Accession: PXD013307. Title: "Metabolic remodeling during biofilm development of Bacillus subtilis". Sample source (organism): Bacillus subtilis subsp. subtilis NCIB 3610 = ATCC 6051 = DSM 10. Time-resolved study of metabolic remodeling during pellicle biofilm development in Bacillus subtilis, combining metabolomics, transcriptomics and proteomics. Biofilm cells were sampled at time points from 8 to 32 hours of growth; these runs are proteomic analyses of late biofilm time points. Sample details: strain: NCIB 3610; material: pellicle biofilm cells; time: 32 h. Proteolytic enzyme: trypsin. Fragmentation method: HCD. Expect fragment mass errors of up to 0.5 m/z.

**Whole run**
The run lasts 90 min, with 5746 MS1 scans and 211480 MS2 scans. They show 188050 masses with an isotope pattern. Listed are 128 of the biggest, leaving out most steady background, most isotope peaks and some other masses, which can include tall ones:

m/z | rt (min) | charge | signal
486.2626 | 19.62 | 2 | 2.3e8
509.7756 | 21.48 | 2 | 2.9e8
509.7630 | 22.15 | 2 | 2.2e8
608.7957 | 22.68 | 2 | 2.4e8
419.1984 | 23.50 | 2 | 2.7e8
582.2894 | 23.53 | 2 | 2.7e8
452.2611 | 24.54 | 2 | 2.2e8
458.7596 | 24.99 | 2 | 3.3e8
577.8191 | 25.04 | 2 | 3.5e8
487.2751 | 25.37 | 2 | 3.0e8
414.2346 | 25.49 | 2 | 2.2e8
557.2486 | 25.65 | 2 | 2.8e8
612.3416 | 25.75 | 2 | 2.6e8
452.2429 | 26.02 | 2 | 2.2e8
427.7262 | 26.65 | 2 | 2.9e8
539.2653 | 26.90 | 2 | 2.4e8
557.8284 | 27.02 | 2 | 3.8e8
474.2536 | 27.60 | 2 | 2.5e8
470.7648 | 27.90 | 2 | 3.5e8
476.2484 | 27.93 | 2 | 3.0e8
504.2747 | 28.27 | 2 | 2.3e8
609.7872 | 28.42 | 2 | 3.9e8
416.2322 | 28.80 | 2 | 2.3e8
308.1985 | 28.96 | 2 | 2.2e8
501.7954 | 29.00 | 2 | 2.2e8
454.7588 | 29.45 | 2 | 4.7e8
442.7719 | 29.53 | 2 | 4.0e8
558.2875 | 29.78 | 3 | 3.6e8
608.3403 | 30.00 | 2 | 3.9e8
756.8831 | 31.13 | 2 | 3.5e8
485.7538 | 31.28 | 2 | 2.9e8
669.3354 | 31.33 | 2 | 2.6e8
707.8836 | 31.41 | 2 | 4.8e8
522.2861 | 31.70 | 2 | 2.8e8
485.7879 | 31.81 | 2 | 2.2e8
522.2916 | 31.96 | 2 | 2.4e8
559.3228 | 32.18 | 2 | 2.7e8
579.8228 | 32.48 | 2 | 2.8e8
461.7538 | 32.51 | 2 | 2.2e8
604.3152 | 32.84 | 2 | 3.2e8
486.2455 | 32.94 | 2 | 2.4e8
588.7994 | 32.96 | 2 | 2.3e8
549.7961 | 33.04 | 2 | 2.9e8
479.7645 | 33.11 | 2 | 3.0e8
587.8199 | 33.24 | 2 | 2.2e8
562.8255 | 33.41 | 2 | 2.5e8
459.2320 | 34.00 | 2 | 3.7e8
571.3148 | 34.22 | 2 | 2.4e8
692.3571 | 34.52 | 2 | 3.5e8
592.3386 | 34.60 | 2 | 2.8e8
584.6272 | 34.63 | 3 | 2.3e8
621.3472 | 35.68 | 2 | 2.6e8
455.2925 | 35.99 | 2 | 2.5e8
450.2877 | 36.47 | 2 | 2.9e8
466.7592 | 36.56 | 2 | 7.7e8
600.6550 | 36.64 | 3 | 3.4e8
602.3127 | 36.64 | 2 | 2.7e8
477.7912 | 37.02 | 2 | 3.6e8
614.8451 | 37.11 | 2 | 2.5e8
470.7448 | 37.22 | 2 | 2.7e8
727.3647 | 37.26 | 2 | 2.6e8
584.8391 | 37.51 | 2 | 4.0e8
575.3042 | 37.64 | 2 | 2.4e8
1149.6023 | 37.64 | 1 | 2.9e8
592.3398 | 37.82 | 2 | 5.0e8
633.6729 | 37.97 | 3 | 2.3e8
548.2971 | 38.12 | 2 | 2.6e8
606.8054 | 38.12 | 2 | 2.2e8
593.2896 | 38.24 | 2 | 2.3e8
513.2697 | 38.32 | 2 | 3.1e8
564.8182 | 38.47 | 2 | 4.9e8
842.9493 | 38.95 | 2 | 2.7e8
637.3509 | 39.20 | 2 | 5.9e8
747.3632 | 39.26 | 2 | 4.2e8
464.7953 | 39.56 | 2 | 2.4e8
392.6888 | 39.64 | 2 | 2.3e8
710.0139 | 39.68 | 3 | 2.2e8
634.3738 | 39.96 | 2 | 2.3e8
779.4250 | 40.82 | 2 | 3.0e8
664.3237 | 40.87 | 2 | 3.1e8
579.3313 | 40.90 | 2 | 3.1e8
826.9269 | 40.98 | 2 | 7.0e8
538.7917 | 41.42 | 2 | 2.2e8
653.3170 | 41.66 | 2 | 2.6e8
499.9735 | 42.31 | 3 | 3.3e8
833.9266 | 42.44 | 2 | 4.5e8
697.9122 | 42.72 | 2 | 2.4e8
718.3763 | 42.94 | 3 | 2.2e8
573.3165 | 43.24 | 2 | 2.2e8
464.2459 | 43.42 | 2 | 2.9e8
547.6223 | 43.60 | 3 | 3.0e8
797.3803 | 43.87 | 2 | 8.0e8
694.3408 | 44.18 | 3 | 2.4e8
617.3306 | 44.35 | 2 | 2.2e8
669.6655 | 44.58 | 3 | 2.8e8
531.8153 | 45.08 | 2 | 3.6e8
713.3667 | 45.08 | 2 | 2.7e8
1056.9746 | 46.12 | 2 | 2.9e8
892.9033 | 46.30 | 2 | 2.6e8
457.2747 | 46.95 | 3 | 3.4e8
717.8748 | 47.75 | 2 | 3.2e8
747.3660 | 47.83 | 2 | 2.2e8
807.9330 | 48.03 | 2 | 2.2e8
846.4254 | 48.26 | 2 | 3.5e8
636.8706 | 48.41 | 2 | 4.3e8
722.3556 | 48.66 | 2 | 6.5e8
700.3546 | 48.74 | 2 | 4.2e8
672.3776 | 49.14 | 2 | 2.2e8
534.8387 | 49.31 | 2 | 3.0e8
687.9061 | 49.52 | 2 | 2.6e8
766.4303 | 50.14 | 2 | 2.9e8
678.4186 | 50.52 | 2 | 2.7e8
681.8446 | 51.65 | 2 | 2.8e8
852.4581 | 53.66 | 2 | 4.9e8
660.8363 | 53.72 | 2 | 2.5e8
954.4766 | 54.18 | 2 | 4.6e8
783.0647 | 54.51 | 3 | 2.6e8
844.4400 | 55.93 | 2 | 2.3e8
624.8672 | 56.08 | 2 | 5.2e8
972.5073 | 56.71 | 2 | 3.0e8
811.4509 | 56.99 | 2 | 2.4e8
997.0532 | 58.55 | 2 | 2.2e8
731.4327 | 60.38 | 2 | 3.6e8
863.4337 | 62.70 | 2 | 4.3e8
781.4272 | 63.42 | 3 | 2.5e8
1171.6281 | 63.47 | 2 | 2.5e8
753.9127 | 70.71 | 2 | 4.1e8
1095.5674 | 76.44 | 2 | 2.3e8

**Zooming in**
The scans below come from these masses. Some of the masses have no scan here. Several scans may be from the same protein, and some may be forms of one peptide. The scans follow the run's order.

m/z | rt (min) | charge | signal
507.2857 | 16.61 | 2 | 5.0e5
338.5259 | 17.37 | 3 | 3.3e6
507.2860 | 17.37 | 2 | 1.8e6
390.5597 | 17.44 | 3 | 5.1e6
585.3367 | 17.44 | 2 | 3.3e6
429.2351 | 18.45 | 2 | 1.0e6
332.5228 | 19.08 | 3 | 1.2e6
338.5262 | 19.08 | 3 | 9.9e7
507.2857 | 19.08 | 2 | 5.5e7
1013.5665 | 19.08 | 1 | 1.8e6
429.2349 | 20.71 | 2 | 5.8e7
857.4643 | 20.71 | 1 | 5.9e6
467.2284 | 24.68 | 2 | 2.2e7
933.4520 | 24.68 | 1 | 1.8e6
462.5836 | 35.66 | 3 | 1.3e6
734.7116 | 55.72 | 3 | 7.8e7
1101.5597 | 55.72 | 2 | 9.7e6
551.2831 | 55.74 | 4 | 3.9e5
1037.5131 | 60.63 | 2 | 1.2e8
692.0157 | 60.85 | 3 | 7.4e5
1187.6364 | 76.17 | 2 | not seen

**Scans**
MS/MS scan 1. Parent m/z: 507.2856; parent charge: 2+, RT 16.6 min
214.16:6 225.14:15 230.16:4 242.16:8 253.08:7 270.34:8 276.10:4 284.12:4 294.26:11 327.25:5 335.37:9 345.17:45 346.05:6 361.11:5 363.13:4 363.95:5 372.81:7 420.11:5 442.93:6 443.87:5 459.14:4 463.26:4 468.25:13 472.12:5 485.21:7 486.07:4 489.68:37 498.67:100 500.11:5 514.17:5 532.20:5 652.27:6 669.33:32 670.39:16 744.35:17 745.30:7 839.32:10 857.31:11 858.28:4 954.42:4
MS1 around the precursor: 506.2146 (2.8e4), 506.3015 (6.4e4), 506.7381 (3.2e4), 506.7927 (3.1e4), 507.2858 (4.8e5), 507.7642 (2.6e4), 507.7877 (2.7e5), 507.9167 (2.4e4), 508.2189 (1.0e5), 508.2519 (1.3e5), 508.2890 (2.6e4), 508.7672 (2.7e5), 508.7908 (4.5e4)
Sequence: RLPFHSTR
Posterior probability: 0.99
Peak labels: y3-H2O (345.17), y6 (744.35), y7 (857.31), b7 (839.32), a2 (242.16), b2-NH3 (253.08), y6 13C (745.30), b4 (514.17), y4 (500.11), y7 13C (858.28), y3 (363.13), y2 (276.10)

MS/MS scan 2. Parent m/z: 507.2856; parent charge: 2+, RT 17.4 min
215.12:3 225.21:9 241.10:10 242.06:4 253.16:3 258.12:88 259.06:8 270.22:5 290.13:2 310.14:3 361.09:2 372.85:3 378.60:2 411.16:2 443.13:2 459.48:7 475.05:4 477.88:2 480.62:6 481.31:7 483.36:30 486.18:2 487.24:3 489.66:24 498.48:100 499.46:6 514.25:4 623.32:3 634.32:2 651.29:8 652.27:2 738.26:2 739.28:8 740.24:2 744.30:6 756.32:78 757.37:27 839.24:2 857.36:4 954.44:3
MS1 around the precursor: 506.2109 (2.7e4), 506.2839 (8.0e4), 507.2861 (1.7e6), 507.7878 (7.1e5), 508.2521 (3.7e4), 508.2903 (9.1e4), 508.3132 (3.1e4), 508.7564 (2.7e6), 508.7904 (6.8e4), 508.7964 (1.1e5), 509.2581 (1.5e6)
The same precursor as scan 1. Shared peaks include scan 1's b4, y6 and y7.
Sequence: RLPFHSTR
Posterior probability: 0.99
Peak labels: precursor-H2O(2+) (498.48), y2-H2O or b4(2+) (258.12), b5 (651.29), y6 (744.30), b2 (270.22), b4 (514.25), y7 (857.36), b2-NH3 (253.16), a5 (623.32), b6 (738.26), b5 13C (652.27), b5-NH3 (634.32)

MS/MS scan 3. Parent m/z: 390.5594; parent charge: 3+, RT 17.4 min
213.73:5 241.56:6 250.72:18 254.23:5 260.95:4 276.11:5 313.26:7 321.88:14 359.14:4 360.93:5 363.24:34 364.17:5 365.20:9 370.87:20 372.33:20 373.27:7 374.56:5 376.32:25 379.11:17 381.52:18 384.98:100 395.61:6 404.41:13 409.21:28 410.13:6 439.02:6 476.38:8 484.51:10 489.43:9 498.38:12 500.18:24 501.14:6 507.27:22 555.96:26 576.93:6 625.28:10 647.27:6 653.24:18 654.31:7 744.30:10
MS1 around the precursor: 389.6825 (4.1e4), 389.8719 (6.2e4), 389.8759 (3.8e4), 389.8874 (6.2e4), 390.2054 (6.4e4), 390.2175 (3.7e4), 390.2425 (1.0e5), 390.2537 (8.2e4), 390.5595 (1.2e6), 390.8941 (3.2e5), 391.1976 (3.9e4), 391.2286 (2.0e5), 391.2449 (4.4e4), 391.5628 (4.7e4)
Against scan 1, this peptide measures about 156.10 Da heavier. Shared peaks include that scan's y2, y3, y4 and y6.
Sequence: RRLPFHSTR
Posterior probability: 0.99
Peak labels: precursor-H2O(3+) (384.98), y3 (363.24), b3-NH3 (409.21), y4 (500.18), y8(2+) (507.27), y4(2+) (250.72), b6(2+) (404.41), b8(2+) or y8-H2O(2+) (498.38), y6 (744.30), b8-H2O(2+) (489.43), b2 (313.26), y4 13C (501.14), b3-NH3 13C (410.13), y5 (647.27), y3 13C (364.17), b3(2+) (213.73), y2 (276.11)

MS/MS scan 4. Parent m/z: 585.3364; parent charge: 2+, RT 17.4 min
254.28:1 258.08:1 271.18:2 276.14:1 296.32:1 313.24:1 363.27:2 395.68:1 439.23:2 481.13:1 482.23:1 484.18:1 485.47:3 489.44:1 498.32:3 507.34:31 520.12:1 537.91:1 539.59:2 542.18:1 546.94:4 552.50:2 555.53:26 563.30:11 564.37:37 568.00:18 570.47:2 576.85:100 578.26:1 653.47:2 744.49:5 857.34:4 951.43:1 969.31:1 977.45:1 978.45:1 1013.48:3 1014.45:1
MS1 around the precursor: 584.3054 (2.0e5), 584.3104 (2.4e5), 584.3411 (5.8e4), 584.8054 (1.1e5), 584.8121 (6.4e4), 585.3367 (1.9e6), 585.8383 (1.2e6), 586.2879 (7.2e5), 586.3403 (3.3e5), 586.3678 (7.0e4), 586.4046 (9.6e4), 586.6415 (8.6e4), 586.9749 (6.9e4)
Sequence: RRLPFHSTR
Posterior probability: 0.99
Peak labels: y8(2+) (507.34), y6 (744.49), y7 (857.34), y8 (1013.48), y8 13C (1014.45)

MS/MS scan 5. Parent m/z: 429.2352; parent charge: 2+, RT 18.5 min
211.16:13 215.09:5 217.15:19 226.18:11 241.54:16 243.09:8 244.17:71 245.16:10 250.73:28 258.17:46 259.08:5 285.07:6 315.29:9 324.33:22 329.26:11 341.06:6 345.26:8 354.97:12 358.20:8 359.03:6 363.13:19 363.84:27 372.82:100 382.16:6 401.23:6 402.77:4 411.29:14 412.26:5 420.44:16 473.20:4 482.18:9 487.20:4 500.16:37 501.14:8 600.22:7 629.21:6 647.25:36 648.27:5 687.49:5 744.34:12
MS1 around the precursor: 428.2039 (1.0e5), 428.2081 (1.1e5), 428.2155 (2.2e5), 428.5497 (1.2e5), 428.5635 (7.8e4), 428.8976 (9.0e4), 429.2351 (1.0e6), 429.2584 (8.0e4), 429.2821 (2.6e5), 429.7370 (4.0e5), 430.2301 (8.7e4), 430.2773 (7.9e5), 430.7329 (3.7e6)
Against scan 1, the neutral mass is about 156.10 Da lighter. The peaks in common include scan 1's y3, y4 and y6. Moved by the same mass: scan 1's b4 to 358.20 (b3 here).
Sequence: LPFHSTR
Posterior probability: 0.95
Peak labels: y6(2+) (372.82), y4 (500.16), y5 (647.25), y4(2+) (250.73), y6-H2O(2+) (363.84), y5(2+) (324.33), y3 (363.13), precursor-H2O(2+) (420.44), b2 (211.16), y6 (744.34), y5-H2O(2+) (315.29), y4-H2O (482.18), b3 (358.20), y4 13C (501.14), y5-H2O (629.21), y5 13C (648.27)

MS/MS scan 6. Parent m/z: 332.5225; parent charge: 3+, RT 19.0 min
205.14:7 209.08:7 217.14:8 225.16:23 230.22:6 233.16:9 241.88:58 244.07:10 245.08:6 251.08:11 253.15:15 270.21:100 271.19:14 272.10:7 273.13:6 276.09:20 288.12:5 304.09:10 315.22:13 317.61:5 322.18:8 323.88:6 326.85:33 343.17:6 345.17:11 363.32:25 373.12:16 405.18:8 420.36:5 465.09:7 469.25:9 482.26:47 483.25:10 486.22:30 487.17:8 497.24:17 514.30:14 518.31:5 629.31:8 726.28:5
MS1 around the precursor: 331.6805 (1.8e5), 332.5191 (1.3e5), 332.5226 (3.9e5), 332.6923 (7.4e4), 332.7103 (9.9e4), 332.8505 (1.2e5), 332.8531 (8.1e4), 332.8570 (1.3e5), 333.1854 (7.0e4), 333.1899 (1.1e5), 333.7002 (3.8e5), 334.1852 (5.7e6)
Against scan 1, the neutral mass is about 18.01 Da lighter. Shared peaks include scan 1's b4 and y2. Moved by the same mass: that scan's y3 to 345.17, y4 to 482.26, y6 to 726.28.
Sequence: RLPFHS[-18.0106]TR
Posterior probability: 0.75
Close rivals: RLPFHST[-18.0106]R [0.15]
The peaks do not settle the modification site.
Peak labels (first sequence): b2 (270.21), y4(2+) (241.88), y4 (482.26), y2 (276.09), b4-NH3 (497.24), b2-NH3 (253.15), b4 (514.30), y5(2+) (315.22), y3 (345.17), y4 13C (483.25), y5 (629.31), y7(2+) (420.36), y6 (726.28)

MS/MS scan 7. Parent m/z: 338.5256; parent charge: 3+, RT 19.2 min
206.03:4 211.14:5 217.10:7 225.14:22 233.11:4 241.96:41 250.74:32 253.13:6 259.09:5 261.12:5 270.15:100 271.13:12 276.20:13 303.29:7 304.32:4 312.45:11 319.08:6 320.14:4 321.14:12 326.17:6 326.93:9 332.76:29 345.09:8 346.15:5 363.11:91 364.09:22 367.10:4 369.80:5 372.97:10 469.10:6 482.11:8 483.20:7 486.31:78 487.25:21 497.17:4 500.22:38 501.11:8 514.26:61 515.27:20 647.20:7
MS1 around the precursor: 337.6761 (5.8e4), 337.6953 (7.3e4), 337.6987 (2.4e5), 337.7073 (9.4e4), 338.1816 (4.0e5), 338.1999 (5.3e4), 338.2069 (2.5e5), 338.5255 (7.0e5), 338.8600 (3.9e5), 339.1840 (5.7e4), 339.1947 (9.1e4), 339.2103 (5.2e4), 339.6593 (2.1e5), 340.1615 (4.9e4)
The same neutral mass as scan 1, in a different charge state, but 3 min later. Recurring here: that scan's b4, y2, y3 and y4.
Sequence: RLPFHSTR
Posterior probability: 0.99
Peak labels: b2 (270.15), y3 (363.11), b4 (514.26), y4 (500.22), y4(2+) (250.74), precursor-H2O(3+) (332.76), y3 13C (364.09), b4 13C (515.27), y2 (276.20), y6(2+) (372.97), y4 13C (501.11), y5 (647.20), b2-NH3 (253.13), b5(2+) (326.17), y2-NH3 (259.09), b6(2+) (369.80)

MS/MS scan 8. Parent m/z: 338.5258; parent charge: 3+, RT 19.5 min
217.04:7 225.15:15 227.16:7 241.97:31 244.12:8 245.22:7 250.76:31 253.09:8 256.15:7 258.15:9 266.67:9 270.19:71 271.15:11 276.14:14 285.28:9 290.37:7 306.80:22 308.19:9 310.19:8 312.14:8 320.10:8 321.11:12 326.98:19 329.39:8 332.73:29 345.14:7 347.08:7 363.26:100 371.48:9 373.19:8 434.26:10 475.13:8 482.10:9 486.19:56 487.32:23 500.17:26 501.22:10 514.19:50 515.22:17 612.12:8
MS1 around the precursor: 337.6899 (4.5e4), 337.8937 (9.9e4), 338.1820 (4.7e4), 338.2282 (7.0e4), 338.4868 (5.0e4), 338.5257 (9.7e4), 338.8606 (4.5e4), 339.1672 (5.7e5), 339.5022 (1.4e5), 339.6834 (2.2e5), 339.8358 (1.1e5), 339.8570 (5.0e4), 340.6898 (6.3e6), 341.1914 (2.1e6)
The same precursor as scan 7 and at about the same time. The peaks in common include that scan's b2, b4, y2, y3, y4 and y4(2+).
Sequence: RLPFHSTR
Posterior probability: 0.95
Peak labels: y3 (363.26), b2 (270.19), b4 (514.19), y4(2+) (250.76), precursor-H2O(3+) (332.73), y4 (500.17), b4 13C (515.22), y2 (276.14), y4 13C (501.22), y2-H2O or b4(2+) (258.15), b2-NH3 (253.09), y3-H2O (345.14)

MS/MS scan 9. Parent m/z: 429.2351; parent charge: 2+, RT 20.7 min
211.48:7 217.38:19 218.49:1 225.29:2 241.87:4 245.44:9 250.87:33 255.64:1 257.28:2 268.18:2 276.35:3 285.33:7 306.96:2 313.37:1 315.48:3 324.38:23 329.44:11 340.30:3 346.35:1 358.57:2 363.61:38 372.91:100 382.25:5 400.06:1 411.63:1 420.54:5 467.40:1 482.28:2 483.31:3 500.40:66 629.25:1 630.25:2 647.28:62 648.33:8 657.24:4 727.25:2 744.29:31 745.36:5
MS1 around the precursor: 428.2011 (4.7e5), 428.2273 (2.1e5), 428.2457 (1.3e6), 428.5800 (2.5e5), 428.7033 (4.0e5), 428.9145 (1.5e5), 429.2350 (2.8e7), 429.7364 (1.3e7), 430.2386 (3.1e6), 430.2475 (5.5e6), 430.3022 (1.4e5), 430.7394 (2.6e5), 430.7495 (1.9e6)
The same precursor as scan 5, but 2 min later. The peaks in common include that scan's b3, y3, y4, y4(2+), y5, y5(2+), y6 and y6(2+).
Sequence: LPFHSTR
Posterior probability: 0.99
Peak labels: y6(2+) (372.91), y4 (500.40), y5 (647.28), y3 (363.61), y4(2+) (250.87), y6 (744.29), y5(2+) (324.38), y5 13C (648.33), b2 (211.48), y6 13C (745.36), precursor-H2O(2+) (420.54), y2 (276.35), y4-NH3 (483.31), b3-H2O (340.30), y4-H2O (482.28), b3 (358.57)

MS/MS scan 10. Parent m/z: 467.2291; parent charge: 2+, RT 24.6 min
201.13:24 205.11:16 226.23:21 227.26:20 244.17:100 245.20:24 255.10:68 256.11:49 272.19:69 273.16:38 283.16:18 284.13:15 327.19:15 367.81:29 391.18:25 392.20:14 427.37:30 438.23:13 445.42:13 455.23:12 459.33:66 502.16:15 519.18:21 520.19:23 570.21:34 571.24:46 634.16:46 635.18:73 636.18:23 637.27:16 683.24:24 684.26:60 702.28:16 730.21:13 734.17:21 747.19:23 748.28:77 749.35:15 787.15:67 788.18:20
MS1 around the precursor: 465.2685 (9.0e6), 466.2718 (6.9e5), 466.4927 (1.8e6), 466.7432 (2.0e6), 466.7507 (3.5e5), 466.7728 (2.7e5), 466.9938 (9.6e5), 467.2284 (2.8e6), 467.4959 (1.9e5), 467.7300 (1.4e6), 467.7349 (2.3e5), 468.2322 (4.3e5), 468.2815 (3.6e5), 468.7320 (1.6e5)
Sequence: WLDQM[+15.9949]PK
Posterior probability: 0.99
Peak labels: y2 (244.17), a2 (272.19), b6 (787.15), y5 (634.16), y3 (391.18), y6 (747.19), y4 (519.18), b6 13C (788.18), y4-NH3 (502.16), y6-NH3 (730.21)

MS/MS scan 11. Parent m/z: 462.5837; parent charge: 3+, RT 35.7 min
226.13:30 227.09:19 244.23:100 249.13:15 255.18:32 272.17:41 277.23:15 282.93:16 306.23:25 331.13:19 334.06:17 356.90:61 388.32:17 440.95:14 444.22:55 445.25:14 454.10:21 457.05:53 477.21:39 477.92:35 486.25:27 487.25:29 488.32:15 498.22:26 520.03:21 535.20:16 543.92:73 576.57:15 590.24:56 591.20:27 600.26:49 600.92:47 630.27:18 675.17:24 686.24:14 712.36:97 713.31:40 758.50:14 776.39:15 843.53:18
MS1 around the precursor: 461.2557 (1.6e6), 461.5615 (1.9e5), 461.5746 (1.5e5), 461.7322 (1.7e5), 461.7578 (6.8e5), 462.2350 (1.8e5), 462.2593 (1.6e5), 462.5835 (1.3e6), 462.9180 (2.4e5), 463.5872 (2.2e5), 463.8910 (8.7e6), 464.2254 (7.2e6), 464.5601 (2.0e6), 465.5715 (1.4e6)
Sequence: WLDQMPKNVVR
Posterior probability: 0.99
Peak labels: y4(2+) (244.23), y6 (712.36), y9(2+) (543.92), y6(2+) (356.90), y10(2+) (600.26), a2 (272.17), y6 13C (713.31), y4 (487.25), y8(2+) (486.25), b8-H2O(2+) (498.22), y7 (843.53)

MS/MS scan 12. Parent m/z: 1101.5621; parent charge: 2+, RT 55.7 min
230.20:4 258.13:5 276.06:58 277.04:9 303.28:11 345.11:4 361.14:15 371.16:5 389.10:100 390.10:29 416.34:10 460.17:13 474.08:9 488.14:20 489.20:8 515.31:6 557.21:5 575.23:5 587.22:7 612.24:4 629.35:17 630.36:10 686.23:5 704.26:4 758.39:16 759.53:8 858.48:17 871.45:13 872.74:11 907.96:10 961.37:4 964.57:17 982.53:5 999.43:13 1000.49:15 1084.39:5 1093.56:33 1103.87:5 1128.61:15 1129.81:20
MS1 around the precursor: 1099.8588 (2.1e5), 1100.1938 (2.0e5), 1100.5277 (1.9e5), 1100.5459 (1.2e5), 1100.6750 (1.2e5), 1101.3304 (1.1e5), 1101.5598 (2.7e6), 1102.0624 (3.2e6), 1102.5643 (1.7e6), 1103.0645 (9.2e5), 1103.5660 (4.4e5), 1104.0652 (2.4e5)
Sequence: C[+57.0215]DLVSEQELEQLENVLRK
Posterior probability: 0.99
Peak labels: b3 (389.10), b2 (276.06), b3 13C (390.10), b4 (488.14), y5 (629.35), y6 (758.39), y9 (1128.61), a3 (361.14), y8 (999.43), a4 (460.17), y7 (871.45), y2 (303.28), y3 (416.34), y15(2+) (907.96), y6 13C (759.53), b4 13C (489.20), y4 (515.31), b2-H2O (258.13), b3-H2O (371.16), b6-H2O (686.23), b5-H2O (557.21), y8-NH3 (982.53), b5 (575.23), b6 (704.26), b8 (961.37)

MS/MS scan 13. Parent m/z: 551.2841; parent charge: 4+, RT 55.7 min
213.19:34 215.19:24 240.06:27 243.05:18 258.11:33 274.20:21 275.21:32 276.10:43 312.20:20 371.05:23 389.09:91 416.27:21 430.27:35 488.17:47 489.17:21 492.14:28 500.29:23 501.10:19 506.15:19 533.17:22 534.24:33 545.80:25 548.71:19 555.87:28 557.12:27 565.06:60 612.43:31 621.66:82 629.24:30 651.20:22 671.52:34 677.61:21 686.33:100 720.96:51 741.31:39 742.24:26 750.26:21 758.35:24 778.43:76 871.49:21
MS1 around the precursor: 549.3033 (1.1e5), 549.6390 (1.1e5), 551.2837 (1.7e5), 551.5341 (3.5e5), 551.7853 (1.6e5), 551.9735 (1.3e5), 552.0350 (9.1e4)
Same neutral mass as scan 12, in a different charge state and at about the same time. Recurring here: scan 12's b2, b3, b4, y3, y5, y6 and y7.
Sequence: C[+57.0215]DLVSEQELEQLENVLRK
Posterior probability: 0.99
Peak labels: y11(2+) or b6-H2O (686.33), b3 (389.09), y10(2+) (621.66), b13-H2O(2+) (778.43), y9(2+) (565.06), b4 (488.17), b2 (276.10), y4(2+) or b2-H2O (258.11), y5 (629.24), y9-H2O(2+) (555.87), b5-H2O (557.12), y6 (758.35), b3-H2O or y9-H2O(3+) (371.05), y8(2+) or y12(3+) (500.29), y12(2+) (750.26), y7 (871.49), y3 (416.27), b4 13C (489.17)

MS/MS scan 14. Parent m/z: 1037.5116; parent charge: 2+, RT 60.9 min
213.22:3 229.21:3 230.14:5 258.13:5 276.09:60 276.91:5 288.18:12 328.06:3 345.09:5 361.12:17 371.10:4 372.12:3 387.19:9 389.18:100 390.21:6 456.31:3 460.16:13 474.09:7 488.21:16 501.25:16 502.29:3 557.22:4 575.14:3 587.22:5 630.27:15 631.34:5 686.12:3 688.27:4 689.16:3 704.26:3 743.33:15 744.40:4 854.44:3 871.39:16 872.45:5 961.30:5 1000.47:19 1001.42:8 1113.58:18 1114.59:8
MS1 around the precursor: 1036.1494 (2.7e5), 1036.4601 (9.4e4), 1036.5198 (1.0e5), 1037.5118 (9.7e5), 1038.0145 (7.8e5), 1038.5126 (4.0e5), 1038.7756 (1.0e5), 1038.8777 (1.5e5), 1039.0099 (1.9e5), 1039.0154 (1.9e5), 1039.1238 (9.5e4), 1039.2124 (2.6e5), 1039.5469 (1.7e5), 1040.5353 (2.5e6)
Relative to scan 13, this peptide measures about 128.10 Da lighter. Shared peaks include that scan's b2, b3 and b4. Shifted by that mass: scan 13's y3 to 288.18 (y2 here), y5 to 501.25 (y4 here), y6 to 630.27 (y5 here), y7 to 743.33 (y6 here).
Sequence: C[+57.0215]DLVSEQELEQLENVLR
Posterior probability: 0.99
Peak labels: b3 (389.18), b2 (276.09), y8 (1000.47), y9 (1113.58), a3 (361.12), b4 (488.21), y4 (501.25), y7 (871.39), y6 (743.33), y5 (630.27), a4 (460.16), y2 (288.18), y3 (387.19), y9 13C (1114.59), y8 13C (1001.42), b3 13C (390.21), y5 13C (631.34), b2-H2O (258.13), b8 (961.30), y7 13C (872.45), b3-H2O (371.10), y6 13C (744.40), y4 13C (502.29), y7-NH3 (854.44), b5 (575.14), b6 (704.26)

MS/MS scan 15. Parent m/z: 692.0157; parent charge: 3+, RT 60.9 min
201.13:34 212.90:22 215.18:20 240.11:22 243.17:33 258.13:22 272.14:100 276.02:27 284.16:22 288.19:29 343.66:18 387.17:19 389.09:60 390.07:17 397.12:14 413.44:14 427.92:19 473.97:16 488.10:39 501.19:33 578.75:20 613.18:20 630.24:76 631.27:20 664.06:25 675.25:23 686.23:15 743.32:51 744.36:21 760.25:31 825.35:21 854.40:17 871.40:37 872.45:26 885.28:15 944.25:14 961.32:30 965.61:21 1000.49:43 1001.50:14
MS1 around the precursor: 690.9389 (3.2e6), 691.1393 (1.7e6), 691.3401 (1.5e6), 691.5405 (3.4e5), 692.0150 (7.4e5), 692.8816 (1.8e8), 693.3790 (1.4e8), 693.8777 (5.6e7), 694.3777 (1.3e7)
The same neutral mass as scan 14, at another charge and at about the same time. Recurring here: scan 14's b8, y2, y3, y4, y5, y6, y7 and y8.
Sequence: C[+57.0215]DLVSEQELEQLENVLR
Posterior probability: 0.90
Peak labels: y5 (630.24), b3 (389.09), y6 (743.32), y8 (1000.49), b4 (488.10), y7 (871.40), y4 (501.19), b8 (961.32), y2 (288.19), b2 (276.02), y7 13C (872.45), y6 13C (744.36), y5 13C (631.27), y3 (387.17), b3 13C (390.07), y7-NH3 (854.40), b8-NH3 (944.25), y8 13C (1001.50)

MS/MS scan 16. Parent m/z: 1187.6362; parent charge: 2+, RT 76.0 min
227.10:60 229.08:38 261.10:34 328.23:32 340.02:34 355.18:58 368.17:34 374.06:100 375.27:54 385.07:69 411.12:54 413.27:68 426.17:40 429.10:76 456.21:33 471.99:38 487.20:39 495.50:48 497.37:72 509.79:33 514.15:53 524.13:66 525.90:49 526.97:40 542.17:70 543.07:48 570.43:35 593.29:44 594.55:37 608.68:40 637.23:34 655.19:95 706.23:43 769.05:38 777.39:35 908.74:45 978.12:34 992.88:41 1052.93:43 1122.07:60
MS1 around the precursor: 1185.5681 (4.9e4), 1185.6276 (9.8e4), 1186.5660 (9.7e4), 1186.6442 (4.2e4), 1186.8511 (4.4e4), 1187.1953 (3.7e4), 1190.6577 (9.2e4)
Sequence: EIADLLIDQIEFC[+57.0215]DVLILNK
Posterior probability: 0.90
Peak labels: y3 (374.06), b6 (655.19), b4 (429.10), b5 (542.17), b5-H2O (524.13), b4-H2O (411.12), y4 (487.20), y2 (261.10), b6-H2O (637.23)

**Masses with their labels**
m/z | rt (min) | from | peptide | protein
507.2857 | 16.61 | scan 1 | RLPFHSTR | yciC
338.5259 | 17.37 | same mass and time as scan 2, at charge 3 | RLPFHSTR | yciC
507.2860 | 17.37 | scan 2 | RLPFHSTR | yciC
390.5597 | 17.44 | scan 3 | RRLPFHSTR | yciC
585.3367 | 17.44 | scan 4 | RRLPFHSTR | yciC
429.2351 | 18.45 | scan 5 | LPFHSTR | yciC
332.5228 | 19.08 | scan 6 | RLPFHS[-18.0106]TR (site uncertain) | yciC
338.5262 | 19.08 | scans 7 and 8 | RLPFHSTR | yciC
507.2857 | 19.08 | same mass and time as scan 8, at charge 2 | RLPFHSTR | yciC
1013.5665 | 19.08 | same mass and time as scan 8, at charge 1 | RLPFHSTR | yciC
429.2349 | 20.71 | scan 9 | LPFHSTR | yciC
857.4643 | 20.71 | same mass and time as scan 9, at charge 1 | LPFHSTR | yciC
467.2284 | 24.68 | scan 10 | WLDQM[+15.9949]PK | yciC
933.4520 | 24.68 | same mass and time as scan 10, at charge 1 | WLDQM[+15.9949]PK | yciC
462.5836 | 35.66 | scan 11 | WLDQMPKNVVR | yciC
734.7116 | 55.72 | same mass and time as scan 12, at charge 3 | C[+57.0215]DLVSEQELEQLENVLRK | yciC
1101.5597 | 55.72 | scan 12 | C[+57.0215]DLVSEQELEQLENVLRK | yciC
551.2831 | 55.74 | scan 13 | C[+57.0215]DLVSEQELEQLENVLRK | yciC
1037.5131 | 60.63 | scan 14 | C[+57.0215]DLVSEQELEQLENVLR | yciC
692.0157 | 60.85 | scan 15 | C[+57.0215]DLVSEQELEQLENVLR | yciC
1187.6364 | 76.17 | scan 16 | EIADLLIDQIEFC[+57.0215]DVLILNK | yciC

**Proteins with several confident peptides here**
- Scans 1, 2, 3, 4, 5, 6, 7, 8, 9, 10, 11, 12, 13, 14, 15 and 16: 8 peptides of Zinc chaperone YciC (yciC, P94400). These scans cover residues 165-202, 266-274 and 278-288 of its 397 residues.